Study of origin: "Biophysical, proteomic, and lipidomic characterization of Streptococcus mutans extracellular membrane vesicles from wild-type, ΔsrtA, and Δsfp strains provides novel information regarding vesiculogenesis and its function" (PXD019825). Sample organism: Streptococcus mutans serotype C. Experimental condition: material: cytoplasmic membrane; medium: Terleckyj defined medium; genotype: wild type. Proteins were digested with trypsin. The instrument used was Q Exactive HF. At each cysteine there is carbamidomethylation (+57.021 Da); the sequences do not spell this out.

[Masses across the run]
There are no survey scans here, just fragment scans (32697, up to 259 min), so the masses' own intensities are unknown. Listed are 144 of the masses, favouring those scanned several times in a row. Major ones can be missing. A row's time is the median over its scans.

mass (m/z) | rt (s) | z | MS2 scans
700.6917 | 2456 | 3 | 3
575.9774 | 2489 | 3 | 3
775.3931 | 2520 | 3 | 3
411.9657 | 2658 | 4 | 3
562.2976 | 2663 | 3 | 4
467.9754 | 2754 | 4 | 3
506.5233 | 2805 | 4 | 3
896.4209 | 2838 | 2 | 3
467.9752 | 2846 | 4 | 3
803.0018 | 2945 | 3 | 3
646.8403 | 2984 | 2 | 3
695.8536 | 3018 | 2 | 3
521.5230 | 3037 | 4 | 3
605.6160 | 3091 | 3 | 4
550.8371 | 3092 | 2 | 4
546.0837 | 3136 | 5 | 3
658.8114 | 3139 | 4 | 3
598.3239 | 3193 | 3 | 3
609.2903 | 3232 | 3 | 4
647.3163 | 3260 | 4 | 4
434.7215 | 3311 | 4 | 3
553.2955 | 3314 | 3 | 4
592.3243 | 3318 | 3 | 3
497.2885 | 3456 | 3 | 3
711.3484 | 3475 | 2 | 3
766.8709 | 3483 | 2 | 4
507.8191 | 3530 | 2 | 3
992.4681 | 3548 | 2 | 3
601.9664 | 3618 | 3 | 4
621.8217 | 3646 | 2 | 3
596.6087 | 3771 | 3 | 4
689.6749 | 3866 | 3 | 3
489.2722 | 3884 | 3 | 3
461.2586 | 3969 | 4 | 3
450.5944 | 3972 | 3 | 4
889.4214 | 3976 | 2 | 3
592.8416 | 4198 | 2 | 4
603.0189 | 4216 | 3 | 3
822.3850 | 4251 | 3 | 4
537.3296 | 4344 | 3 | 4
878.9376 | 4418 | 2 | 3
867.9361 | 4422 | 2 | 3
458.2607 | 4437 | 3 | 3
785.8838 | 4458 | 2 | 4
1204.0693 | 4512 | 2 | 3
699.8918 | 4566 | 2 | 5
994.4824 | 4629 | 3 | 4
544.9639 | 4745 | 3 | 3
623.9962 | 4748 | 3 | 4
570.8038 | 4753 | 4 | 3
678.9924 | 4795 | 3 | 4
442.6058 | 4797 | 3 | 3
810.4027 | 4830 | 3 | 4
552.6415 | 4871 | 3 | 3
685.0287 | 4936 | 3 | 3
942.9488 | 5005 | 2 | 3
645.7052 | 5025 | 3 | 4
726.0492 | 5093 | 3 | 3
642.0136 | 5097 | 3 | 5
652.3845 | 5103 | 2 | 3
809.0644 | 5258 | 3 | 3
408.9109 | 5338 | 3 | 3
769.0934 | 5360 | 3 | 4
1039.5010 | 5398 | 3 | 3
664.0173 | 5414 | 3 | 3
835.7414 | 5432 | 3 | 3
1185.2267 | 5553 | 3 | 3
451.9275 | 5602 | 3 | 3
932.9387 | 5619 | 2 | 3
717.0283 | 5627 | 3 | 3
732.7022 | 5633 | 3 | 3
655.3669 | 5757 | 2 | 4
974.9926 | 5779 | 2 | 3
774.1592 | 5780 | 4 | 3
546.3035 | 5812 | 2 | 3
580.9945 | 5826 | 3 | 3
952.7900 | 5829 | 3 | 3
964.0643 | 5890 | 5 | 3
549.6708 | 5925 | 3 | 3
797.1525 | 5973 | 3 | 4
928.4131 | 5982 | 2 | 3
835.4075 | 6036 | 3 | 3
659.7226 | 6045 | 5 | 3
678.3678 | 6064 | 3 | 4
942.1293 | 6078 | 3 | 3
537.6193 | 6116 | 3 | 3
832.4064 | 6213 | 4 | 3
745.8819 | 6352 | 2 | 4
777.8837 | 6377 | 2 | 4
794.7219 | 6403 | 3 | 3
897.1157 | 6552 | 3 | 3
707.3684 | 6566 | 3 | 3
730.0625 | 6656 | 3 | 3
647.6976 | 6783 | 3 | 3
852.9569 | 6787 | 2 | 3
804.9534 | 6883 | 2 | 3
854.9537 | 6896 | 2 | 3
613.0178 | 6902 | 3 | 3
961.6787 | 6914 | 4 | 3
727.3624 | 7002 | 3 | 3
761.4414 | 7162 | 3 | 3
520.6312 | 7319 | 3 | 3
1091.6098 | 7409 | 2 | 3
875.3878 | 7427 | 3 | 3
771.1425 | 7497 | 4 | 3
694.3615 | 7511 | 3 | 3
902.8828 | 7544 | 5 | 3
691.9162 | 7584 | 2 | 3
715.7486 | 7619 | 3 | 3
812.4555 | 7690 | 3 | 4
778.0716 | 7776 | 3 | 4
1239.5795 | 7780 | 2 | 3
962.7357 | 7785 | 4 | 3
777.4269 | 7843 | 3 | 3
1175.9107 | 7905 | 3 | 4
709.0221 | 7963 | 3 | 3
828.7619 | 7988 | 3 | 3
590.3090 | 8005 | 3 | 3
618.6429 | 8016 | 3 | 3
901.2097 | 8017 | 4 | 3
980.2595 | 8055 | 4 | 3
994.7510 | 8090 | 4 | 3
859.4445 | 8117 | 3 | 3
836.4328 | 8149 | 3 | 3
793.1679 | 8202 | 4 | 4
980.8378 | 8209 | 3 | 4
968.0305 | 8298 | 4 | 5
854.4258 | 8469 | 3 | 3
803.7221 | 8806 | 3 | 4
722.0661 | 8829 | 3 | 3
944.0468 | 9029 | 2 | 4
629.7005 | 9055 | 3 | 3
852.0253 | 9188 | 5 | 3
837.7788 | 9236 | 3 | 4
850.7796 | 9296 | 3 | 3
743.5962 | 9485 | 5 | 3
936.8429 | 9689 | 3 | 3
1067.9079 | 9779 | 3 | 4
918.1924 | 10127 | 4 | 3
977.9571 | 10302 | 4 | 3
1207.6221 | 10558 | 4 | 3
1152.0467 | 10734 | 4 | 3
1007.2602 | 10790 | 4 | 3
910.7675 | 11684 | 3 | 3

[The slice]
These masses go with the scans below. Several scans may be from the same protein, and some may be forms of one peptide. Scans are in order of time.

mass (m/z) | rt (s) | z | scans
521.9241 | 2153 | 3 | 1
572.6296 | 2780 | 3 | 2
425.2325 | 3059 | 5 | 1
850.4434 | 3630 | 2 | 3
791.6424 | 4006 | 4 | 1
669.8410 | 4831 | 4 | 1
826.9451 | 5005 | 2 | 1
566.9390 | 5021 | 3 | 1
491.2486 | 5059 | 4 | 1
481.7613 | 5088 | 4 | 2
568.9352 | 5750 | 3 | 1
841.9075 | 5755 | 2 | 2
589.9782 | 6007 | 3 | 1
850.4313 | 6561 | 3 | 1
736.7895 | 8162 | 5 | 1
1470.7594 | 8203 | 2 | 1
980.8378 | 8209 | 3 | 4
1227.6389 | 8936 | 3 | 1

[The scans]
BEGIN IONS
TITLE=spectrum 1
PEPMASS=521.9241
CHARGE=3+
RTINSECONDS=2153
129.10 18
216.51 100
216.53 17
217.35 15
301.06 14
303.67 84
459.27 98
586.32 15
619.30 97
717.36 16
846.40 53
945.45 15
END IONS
Labelled peaks: {"y4": 459.27, "b6": 586.32, "y5": 619.30, "b7": 717.36, "b8": 846.40}
Matches:
  KAISEGMEVCGINR (probable)
Protein: ATP-dependent 6-phosphofructokinase (pfkA, Q8DTX6)

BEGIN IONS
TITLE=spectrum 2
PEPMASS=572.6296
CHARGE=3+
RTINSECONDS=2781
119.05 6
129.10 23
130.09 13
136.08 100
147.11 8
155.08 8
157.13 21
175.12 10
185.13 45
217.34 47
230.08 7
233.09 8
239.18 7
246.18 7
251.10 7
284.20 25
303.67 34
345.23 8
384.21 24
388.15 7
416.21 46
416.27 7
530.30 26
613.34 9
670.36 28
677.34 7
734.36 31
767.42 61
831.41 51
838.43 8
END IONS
Labelled peaks: {"internal PG": 155.08, "a2": 157.13, "y1": 175.12, "b2": 185.13, "internal GGD": 230.08, "b3": 284.20, "y3": 345.23, "y8-CH4SO++": 384.21, "y8++": 416.21, "y5": 530.30, "y6-CH4SO": 613.34, "y7-CH4SO": 670.36, "y6": 677.34, "y7": 734.36, "y8-CH4SO": 767.42, "y8": 831.41}
Matches:
  IAVLTSGGDAPGM(ox)NAAVR (confident)
Protein: ATP-dependent 6-phosphofructokinase (pfkA, Q8DTX6)

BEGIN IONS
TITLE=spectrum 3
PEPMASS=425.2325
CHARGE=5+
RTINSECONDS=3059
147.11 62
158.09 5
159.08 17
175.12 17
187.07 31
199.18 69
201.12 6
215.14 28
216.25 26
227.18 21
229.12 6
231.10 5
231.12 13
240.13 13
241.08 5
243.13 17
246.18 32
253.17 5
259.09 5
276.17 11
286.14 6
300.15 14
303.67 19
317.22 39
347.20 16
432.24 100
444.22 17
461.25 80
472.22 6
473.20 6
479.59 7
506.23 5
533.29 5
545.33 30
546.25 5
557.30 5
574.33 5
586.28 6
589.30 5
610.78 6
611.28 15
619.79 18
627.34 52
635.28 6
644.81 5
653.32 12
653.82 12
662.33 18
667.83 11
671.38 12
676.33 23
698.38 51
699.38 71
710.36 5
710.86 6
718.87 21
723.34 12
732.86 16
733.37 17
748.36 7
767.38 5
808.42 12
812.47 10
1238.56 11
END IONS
Labelled peaks: {"y1": 147.11, "a2": 199.18, "b2": 227.18, "y2": 246.18, "internal DAV": 286.14, "internal IDA": 300.15, "y3": 317.22, "y4": 432.24, "y5": 545.33, "b12++": 732.86, "b12++ isotope": 733.37}
Matches:
  ILEEEKHINKDDIIDAVK (probable)
Protein: Transcription termination/antitermination protein NusA (nusA, A0AAX1K075)
Probably mixed in: LRIEDALNATR [z=3] - y1 175.12, y2 276.17, y3 347.20, y4 461.25, b5 627.34, b6 698.38

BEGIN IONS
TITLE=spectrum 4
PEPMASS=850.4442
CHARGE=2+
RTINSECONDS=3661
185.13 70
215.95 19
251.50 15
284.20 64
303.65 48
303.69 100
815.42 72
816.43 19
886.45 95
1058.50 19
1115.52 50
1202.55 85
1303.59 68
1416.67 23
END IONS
Against scan 2, the neutral mass is about 15.99 Da lighter. The peaks in common include that scan's b2 and b3. Moved by the same mass: scan 2's y8 to 815.42.
Labelled peaks: {"b2": 185.13, "b3": 284.20, "y8": 815.42, "y9": 886.45, "y11": 1058.50, "y12": 1115.52, "y13": 1202.55, "y14": 1303.59, "y15": 1416.67}
Matches:
  IAVLTSGGDAPGMNAAVR (probable)
Protein: ATP-dependent 6-phosphofructokinase (pfkA, Q8DTX6)

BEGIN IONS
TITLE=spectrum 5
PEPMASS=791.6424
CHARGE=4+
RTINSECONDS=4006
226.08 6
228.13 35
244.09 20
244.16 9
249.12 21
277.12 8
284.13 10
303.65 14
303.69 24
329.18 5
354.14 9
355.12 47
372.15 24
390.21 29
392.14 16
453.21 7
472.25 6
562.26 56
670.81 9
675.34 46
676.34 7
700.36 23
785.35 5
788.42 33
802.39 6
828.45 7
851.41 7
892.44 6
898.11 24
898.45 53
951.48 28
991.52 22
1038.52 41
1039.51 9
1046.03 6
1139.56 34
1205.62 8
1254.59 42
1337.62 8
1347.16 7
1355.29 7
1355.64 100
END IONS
Labelled peaks: {"b2-H2O": 226.08, "b2": 244.09, "y2": 244.16, "b3-H2O": 354.14, "b3-NH3": 355.12, "b3": 372.15, "b4-H2O": 453.21, "y4": 472.25, "y6": 700.36, "y7": 828.45, "y23+++": 898.11, "y8": 991.52, "b23-NH3++": 1337.62}
Matches:
  QDQVPGETFASHDRIEVYVYKVENNPK picked at isotope +1 (unlikely)
  QDQVPGETFASHDR(cit)IEVYVYKVENNPK (unlikely)
The 1 Da shift has two readings: isotope or deamidation.
Protein: Transcription termination/antitermination protein NusA (nusA, A0AAX1K075), if the peptide is right

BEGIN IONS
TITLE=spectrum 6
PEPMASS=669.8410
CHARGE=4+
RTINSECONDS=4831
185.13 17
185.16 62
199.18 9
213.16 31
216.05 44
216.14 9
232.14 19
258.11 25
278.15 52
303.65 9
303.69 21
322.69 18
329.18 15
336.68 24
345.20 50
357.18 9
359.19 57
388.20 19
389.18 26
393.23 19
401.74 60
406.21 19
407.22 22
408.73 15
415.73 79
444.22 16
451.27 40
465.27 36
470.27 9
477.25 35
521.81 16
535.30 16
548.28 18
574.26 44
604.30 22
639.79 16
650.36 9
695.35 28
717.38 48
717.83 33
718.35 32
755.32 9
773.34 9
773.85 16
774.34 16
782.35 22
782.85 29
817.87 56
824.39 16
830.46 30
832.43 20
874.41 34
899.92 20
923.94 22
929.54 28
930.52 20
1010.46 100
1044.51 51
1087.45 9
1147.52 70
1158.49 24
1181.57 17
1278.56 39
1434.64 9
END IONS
Labelled peaks: {"internal LA": 185.13, "internal IV-CO": 185.16, "internal IV": 213.16, "b2": 216.14, "internal AEG": 258.11, "y2": 278.15, "internal AEGV": 357.18, "b6++": 359.19, "y3-H2O": 388.20, "y3-NH3": 389.18, "y3": 406.21, "b7-NH3++": 407.22, "b7++": 415.73, "b8++": 465.27, "y4": 477.25, "b9++": 521.81, "y5": 548.28, "y10++": 574.26, "b5": 604.30, "y11++": 639.79, "b12++": 650.36, "y6": 695.35, "b6": 717.38, "y13++": 717.83, "y14-H2O++": 773.34, "y14-H2O++ isotope": 773.85, "y14++": 782.35, "y14++ isotope": 782.85, "y15++": 817.87, "y7": 824.39, "b7": 830.46, "y16++": 874.41, "y17++": 923.94, "b8": 929.54, "y9": 1010.46, "y10": 1147.52, "y11": 1278.56, "y13": 1434.64}
Matches:
  SKNHHLIVLAEGVMHGEEFAAQMK (confident)
Protein: ATP-dependent 6-phosphofructokinase (pfkA, Q8DTX6)

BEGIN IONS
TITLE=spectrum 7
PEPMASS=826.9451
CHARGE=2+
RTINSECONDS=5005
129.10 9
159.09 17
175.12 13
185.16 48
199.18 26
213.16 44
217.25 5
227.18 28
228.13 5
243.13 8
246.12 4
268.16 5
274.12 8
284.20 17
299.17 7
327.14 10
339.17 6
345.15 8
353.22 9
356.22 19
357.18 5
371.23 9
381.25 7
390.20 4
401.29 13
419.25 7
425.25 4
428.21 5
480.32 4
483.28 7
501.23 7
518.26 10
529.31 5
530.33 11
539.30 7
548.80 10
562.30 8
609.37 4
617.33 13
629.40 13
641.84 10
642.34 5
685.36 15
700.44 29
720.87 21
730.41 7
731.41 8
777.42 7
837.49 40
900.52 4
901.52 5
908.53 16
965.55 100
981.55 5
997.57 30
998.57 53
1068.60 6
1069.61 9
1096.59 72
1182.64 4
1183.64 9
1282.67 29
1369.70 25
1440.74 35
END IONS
Labelled peaks: {"imm. W": 159.09, "y1": 175.12, "a2": 185.16, "b2": 213.16, "internal EL": 243.13, "internal SW-CO": 246.12, "internal SW": 274.12, "b3": 284.20, "internal ASW-H2O": 327.14, "internal ASW": 345.15, "b4-H2O": 353.22, "b4": 371.23, "y3": 401.29, "y7++": 419.25, "y9++": 483.28, "y4": 530.33, "b5-H2O": 539.30, "y10++": 548.80, "y5": 629.40, "y11++": 641.84, "y12++": 685.36, "y6": 700.44, "y13++": 720.87, "y14++": 777.42, "y7": 837.49, "y8": 908.53, "y9": 965.55, "y10": 1096.59, "y11": 1282.67, "y12": 1369.70, "y13": 1440.74}
Matches:
  VIASWMGAHAVELLR (probable)
Protein: ATP-dependent 6-phosphofructokinase (pfkA, Q8DTX6)
Probably mixed in: LLELNAPGIIVQNEK [z=2] - b2 227.18, b3 356.22, y3 390.20, y4 518.26, y5 617.33, y6 730.41, y8 900.52, y9 997.57, y10 1068.60

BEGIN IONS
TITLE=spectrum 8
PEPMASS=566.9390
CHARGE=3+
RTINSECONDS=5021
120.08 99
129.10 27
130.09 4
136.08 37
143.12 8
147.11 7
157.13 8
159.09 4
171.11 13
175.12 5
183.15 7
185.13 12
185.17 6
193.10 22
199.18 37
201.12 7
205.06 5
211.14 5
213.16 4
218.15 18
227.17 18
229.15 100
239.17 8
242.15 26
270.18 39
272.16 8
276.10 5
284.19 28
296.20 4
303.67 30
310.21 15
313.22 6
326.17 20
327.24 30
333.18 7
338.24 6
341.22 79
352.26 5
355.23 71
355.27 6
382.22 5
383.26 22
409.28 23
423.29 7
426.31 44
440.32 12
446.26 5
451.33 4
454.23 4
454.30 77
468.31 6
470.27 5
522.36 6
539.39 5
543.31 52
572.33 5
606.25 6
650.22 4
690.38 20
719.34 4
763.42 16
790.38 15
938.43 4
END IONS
Labelled peaks: {"imm. F": 120.08, "y1-H2O": 129.10, "y1-NH3": 130.09, "imm. Y": 136.08, "y1": 147.11, "a2": 193.10, "y2-NH3": 201.12, "y2": 218.15, "y5++": 272.16, "internal AGM(ox)": 276.10, "internal PLD": 326.17, "y3": 333.18, "y4": 446.26, "y5": 543.31, "y6": 690.38}
Matches:
  GYAGM(ox)VEGDIFPLDAK (probable)
Protein: ATP-dependent 6-phosphofructokinase (pfkA, Q8DTX6)

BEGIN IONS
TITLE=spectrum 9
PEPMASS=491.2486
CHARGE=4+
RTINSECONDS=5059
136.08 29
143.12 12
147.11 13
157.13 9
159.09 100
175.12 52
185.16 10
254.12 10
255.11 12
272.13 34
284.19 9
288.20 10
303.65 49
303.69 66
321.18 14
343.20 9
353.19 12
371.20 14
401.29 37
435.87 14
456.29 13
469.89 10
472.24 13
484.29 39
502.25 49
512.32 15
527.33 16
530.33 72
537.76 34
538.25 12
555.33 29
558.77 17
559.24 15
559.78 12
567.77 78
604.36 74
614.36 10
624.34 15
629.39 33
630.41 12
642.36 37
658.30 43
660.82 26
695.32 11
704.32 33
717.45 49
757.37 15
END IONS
Labelled peaks: nothing assigned
Matches: not identified

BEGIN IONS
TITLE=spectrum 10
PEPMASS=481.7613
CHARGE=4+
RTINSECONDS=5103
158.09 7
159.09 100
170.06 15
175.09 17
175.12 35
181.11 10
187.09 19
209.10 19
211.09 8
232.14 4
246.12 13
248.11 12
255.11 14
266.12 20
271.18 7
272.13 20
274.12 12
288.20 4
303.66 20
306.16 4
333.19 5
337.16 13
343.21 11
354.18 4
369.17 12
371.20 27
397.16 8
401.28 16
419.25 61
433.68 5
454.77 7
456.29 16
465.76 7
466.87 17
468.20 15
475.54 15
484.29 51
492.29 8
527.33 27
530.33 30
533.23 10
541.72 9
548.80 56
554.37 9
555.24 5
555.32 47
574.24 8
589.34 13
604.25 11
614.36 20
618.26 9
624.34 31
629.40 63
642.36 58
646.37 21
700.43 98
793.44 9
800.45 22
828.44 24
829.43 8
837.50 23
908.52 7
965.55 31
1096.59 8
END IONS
Relative to scan 7, the neutral mass is about 271.14 Da heavier. Shared peaks include that scan's y5, y6, y7, y7++, y8, y9, y10 and y10++. Moved by the same mass: scan 7's b2 to 484.29 (b4 here), b3 to 555.32 (b5 here), b4 to 642.36 (b6 here).
Labelled peaks: {"y1-NH3": 158.09, "imm. W": 159.09, "y1": 175.12, "internal AH-CO": 181.11, "internal AH": 209.10, "internal SW-CO": 246.12, "b2-NH3": 255.11, "internal GAH": 266.12, "y2-NH3": 271.18, "b2": 272.13, "internal SW": 274.12, "y2": 288.20, "internal GAHA": 337.16, "a3": 343.21, "b3-NH3": 354.18, "b3": 371.20, "internal MGAH": 397.16, "y3": 401.28, "y7++": 419.25, "y8++": 454.77, "a4": 456.29, "b4": 484.29, "a5": 527.33, "y4": 530.33, "y10++": 548.80, "b5": 555.32, "a6": 614.36, "b6-H2O": 624.34, "y5": 629.40, "b6": 642.36, "y6": 700.43, "a7": 800.45, "b7": 828.44, "y7": 837.50, "y8": 908.52, "y9": 965.55, "y10": 1096.59}
Matches:
  DRVIASWMGAHAVELLR (confident)
Protein: ATP-dependent 6-phosphofructokinase (pfkA, Q8DTX6)

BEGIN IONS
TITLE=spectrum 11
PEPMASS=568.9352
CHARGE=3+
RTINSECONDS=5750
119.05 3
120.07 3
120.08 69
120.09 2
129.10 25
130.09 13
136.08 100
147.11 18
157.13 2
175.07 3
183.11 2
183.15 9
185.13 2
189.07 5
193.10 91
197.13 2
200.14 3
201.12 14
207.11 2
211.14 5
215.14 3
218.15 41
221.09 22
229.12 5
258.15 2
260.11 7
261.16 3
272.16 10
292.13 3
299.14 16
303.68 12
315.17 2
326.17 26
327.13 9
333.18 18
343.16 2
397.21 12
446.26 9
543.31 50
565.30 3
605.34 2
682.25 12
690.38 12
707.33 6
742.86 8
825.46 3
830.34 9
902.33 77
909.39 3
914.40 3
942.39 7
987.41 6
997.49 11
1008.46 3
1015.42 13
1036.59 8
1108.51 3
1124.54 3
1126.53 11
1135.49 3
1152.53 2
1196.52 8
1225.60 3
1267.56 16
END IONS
Compared with scan 8, this peptide measures about 5.99 Da heavier. Recurring here: scan 8's y1, y2, y3, y4, y5, y5++ and y6.
Labelled peaks: {"imm. F": 120.08, "y1-H2O": 129.10, "y1-NH3": 130.09, "imm. Y": 136.08, "y1": 147.11, "internal PL-CO": 183.15, "internal GM": 189.07, "a2": 193.10, "y2-H2O": 200.14, "y2-NH3": 201.12, "internal PL": 211.14, "y2": 218.15, "b2": 221.09, "internal VE": 229.12, "internal AGM": 260.11, "internal IF": 261.16, "y5++": 272.16, "b3": 292.13, "y3-H2O": 315.17, "internal PLD": 326.17, "y3": 333.18, "internal PLDA": 397.21, "y4": 446.26, "y5": 543.31, "y6": 690.38, "y14++": 742.86, "b9": 902.33, "b10": 1015.42, "y10": 1126.53, "y11": 1225.60}
Matches:
  GYAGMVEGDIFPLDAK, carrying a sodium ion in place of a proton (+21.982 Da) at an undetermined site (probable)
Protein: ATP-dependent 6-phosphofructokinase (pfkA, Q8DTX6)

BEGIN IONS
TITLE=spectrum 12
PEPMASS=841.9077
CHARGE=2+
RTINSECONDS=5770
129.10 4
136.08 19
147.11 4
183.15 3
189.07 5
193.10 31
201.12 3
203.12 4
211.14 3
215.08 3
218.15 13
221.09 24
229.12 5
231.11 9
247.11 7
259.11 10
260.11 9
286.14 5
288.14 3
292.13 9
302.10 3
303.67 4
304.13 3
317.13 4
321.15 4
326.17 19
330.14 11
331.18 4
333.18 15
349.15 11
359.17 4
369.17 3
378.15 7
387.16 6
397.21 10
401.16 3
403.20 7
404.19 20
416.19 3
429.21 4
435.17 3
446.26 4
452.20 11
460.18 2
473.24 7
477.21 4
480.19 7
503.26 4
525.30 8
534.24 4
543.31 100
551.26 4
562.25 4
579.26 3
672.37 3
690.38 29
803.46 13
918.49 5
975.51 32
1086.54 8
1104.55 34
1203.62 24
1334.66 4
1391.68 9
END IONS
Relative to scan 8, this peptide measures about 15.99 Da lighter. The peaks in common include that scan's y1, y2, y3, y4, y5 and y6.
Labelled peaks: {"y1-H2O": 129.10, "imm. Y": 136.08, "y1": 147.11, "internal PL-CO": 183.15, "internal GM": 189.07, "a2": 193.10, "y2-NH3": 201.12, "internal PL": 211.14, "y2": 218.15, "b2": 221.09, "internal VE": 229.12, "internal AGM": 260.11, "internal VEG": 286.14, "internal GMV": 288.14, "b3": 292.13, "internal EGD": 302.10, "a4": 321.15, "internal PLD": 326.17, "y3": 333.18, "b4": 349.15, "internal AGMV": 359.17, "internal VEGD": 401.16, "y4": 446.26, "a5": 452.20, "internal DIFP": 473.24, "b5": 480.19, "y5-H2O": 525.30, "y5": 543.31, "a6": 551.26, "b6": 579.26, "y6-H2O": 672.37, "y6": 690.38, "y7": 803.46, "y8": 918.49, "y9": 975.51, "y10-H2O": 1086.54, "y10": 1104.55, "y11": 1203.62, "y12": 1334.66, "y13": 1391.68}
Matches:
  GYAGMVEGDIFPLDAK (confident)
Protein: ATP-dependent 6-phosphofructokinase (pfkA, Q8DTX6)

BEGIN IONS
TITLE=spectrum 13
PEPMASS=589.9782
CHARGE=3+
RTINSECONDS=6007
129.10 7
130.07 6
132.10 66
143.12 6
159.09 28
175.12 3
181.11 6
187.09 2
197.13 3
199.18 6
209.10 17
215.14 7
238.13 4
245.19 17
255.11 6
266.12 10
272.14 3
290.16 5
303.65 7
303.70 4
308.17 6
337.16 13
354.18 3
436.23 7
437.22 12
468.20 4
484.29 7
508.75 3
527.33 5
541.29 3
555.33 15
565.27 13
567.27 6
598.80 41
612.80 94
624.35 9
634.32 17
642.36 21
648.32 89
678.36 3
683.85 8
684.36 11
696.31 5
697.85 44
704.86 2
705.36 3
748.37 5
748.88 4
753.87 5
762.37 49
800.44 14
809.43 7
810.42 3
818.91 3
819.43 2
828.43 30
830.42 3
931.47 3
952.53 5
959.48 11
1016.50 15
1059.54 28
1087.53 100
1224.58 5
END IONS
Against scan 10, the neutral mass is about 156.10 Da lighter. Recurring here: that scan's b2, b4, b5, b6 and b7. Moved by the same mass: that scan's y2 to 132.10 (y1 here), y3 to 245.19 (y2 here).
Labelled peaks: {"y1": 132.10, "imm. W": 159.09, "internal AH-CO": 181.11, "internal AH": 209.10, "y2": 245.19, "b2-NH3": 255.11, "internal GAH": 266.12, "b2": 272.14, "internal HAV": 308.17, "internal GAHA": 337.16, "b3-NH3": 354.18, "internal HAVE": 437.22, "b4": 484.29, "b9++": 508.75, "a5": 527.33, "b5": 555.33, "b11++": 612.80, "b6-H2O": 624.35, "b6": 642.36, "b12++": 648.32, "b13++": 697.85, "b14-NH3++": 753.87, "b14++": 762.37, "a7": 800.44, "b7-H2O": 810.42, "b15++": 818.91, "b7": 828.43, "b8": 959.48, "b9": 1016.50, "a10": 1059.54, "b10": 1087.53, "b11": 1224.58}
Matches:
  DRVIASWMGAHAVELL (confident)
Protein: ATP-dependent 6-phosphofructokinase (pfkA, Q8DTX6)

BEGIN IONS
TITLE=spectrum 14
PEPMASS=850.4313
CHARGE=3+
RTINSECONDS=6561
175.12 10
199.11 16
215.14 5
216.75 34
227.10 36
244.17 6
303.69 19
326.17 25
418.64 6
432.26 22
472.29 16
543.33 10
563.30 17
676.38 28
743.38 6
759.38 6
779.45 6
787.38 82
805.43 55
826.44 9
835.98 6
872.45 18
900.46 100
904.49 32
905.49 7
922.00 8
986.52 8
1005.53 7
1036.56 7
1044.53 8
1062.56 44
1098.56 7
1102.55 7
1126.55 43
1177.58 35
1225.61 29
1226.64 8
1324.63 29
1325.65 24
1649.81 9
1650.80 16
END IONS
Labelled peaks: {"y1": 175.12, "internal PE-CO": 199.11, "internal PE": 227.10, "internal PEV": 326.17, "y4": 432.26, "y5": 563.30, "y6": 676.38, "a6": 759.38, "b6": 787.38, "y7": 805.43, "b7": 900.46, "y8": 904.49, "y9": 1005.53, "y10-H2O": 1044.53, "y10": 1062.56, "a9": 1098.56, "b9": 1126.55, "y11": 1177.58, "b10": 1225.61, "y12": 1324.63, "y15": 1649.81, "y15 isotope": 1650.80}
Matches:
  RIMEQEIPEVFDGTVEIMSVAR (confident)
Protein: Transcription termination/antitermination protein NusA (nusA, A0AAX1K075)

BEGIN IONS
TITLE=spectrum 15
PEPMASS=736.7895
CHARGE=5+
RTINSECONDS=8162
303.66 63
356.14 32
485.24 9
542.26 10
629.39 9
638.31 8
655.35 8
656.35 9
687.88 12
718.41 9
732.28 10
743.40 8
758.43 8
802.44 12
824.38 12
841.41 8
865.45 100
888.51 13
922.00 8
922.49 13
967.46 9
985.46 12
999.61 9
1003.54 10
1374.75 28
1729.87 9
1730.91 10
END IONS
Labelled peaks: {"internal PEE": 356.14, "b6": 542.26, "y6": 629.39, "b7-NH3": 638.31, "b7": 655.35, "y12++": 687.88, "y13-H2O++": 743.40, "y7": 758.43, "b8-NH3": 824.38, "b8": 841.41, "y15++": 865.45, "y16++": 922.00, "y16++ isotope": 922.49, "b10-H2O": 967.46, "b10": 985.46, "y9": 999.61, "y12": 1374.75, "y15": 1729.87}
Matches:
  NAGDIALWSGIAAGADQIIIPEEPYDIKEVVANVK (probable)
Protein: ATP-dependent 6-phosphofructokinase (pfkA, Q8DTX6)

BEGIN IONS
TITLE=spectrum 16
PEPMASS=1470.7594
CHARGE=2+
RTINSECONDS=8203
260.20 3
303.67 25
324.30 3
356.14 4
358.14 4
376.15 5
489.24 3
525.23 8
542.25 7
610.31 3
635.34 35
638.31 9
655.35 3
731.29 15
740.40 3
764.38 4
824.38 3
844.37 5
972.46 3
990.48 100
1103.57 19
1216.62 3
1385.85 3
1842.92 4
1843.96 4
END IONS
Compared with scan 15, this peptide measures about 739.41 Da lighter. Shared peaks include that scan's b6 and b7. Moved by the same mass: that scan's y12 to 635.34 (y5 here), y15 to 990.48 (y8 here).
Labelled peaks: {"y2": 260.20, "internal PEE": 356.14, "b4": 358.14, "internal PYD": 376.15, "internal PYDI": 489.24, "b6-NH3": 525.23, "b6": 542.25, "y5": 635.34, "b7-NH3": 638.31, "b7": 655.35, "internal PEEPYD": 731.29, "y6": 764.38, "b8-NH3": 824.38, "y8-H2O": 972.46, "y8": 990.48, "y9": 1103.57, "y10": 1216.62, "y17": 1842.92}
Matches:
  NAGDIALWSGIAAGADQIIIPEEPYDIK (probable)
Protein: ATP-dependent 6-phosphofructokinase (pfkA, Q8DTX6)

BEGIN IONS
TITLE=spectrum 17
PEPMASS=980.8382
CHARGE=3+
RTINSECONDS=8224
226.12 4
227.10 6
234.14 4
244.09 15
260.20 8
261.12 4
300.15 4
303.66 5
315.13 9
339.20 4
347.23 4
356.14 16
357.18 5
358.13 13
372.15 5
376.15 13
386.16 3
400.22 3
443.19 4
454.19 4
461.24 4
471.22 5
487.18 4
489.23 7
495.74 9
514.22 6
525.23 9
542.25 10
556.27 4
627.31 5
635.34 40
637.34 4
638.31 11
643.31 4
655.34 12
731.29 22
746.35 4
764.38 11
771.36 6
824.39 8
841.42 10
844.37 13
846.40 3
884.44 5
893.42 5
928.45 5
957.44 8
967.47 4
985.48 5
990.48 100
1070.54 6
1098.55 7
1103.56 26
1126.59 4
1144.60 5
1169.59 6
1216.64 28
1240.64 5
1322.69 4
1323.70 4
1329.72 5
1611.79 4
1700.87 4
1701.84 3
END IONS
The same neutral mass as scan 16, at another charge and at about the same time. The peaks in common include that scan's b6, b7, y2, y5, y6, y8, y9 and y10.
Labelled peaks: {"internal PE": 227.10, "internal DQ": 244.09, "y2": 260.20, "internal DIA": 300.15, "internal ADQ": 315.13, "internal PEE": 356.14, "b4": 358.13, "internal GADQ": 372.15, "internal PYD": 376.15, "b5": 471.22, "internal PYDI": 489.23, "y8++": 495.74, "b6-NH3": 525.23, "b6": 542.25, "y5": 635.34, "b7-NH3": 638.31, "b7": 655.34, "internal PEEPYD": 731.29, "y6": 764.38, "b8-NH3": 824.39, "b8": 841.42, "y7": 893.42, "b9": 928.45, "b10-H2O": 967.47, "y8": 990.48, "b11": 1098.55, "y9": 1103.56, "b12": 1169.59, "y10": 1216.64, "y11": 1329.72, "y15": 1700.87}
Matches:
  NAGDIALWSGIAAGADQIIIPEEPYDIK (confident)
Protein: ATP-dependent 6-phosphofructokinase (pfkA, Q8DTX6)

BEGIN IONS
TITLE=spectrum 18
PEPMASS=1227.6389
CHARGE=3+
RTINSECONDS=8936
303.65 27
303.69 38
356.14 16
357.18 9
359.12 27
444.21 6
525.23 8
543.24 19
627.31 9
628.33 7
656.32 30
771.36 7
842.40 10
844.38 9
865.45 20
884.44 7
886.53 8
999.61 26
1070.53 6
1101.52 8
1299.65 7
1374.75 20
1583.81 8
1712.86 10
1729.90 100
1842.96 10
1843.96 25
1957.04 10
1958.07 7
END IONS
Against scan 15, the neutral mass is about 0.98 Da heavier. Shared peaks include that scan's y9, y12, y15 and y15++. Moved by the same mass: scan 15's b6 to 543.24, b7 to 656.32, b8 to 842.40.
Labelled peaks: {"internal PEE": 356.14, "internal DQI": 357.18, "b4": 359.12, "b6-H2O": 525.23, "b6": 543.24, "a7": 628.33, "b7": 656.32, "b8": 842.40, "y15++": 865.45, "y8": 886.53, "y9": 999.61, "y12": 1374.75, "y15-NH3": 1712.86, "y15": 1729.90, "y16": 1842.96}
Matches:
  N(deam)AGDIALWSGIAAGADQIIIPEEPYDIKEVVANVK (probable)
Protein: ATP-dependent 6-phosphofructokinase (pfkA, Q8DTX6)

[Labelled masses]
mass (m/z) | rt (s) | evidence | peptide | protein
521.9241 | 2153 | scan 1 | KAISEGMEVCGINR | pfkA
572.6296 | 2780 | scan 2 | IAVLTSGGDAPGM(ox)NAAVR | pfkA
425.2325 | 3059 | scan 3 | ILEEEKHINKDDIIDAVK | nusA
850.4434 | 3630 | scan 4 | IAVLTSGGDAPGMNAAVR | pfkA
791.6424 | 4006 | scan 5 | QDQVPGETFASHDRIEVYVYKVENNPK picked at isotope +1 (only a guess) | nusA, if the peptide is right
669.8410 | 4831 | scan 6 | SKNHHLIVLAEGVMHGEEFAAQMK | pfkA
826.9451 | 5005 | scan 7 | VIASWMGAHAVELLR | pfkA
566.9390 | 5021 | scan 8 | GYAGM(ox)VEGDIFPLDAK | pfkA
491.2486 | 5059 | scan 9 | not assigned | -
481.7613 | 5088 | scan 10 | DRVIASWMGAHAVELLR | pfkA
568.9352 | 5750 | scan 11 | GYAGMVEGDIFPLDAK and a sodium ion in place of a proton (+21.982 Da), position not fixed by the fragments | pfkA
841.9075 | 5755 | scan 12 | GYAGMVEGDIFPLDAK | pfkA
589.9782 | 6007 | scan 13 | DRVIASWMGAHAVELL | pfkA
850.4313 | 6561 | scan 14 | RIMEQEIPEVFDGTVEIMSVAR | nusA
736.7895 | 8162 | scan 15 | NAGDIALWSGIAAGADQIIIPEEPYDIKEVVANVK | pfkA
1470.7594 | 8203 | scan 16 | NAGDIALWSGIAAGADQIIIPEEPYDIK | pfkA
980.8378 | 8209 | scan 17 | NAGDIALWSGIAAGADQIIIPEEPYDIK | pfkA
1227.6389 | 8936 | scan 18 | N(deam)AGDIALWSGIAAGADQIIIPEEPYDIKEVVANVK | pfkA

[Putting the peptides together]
- Scans 1, 2, 4, 6, 7, 8, 10, 11, 12, 13, 15, 16, 17 and 18: 9 peptides of ATP-dependent 6-phosphofructokinase (pfkA, Q8DTX6). These scans cover residues 4-21, 26-55, 172-206, 213-236 and 262-278 of its 337 residues.
- Scans 3 and 14: 2 peptides of Transcription termination/antitermination protein NusA (nusA, A0AAX1K075). These scans cover residues 11-28 and 206-227 of its 397 residues. Scan 5 may belong here too.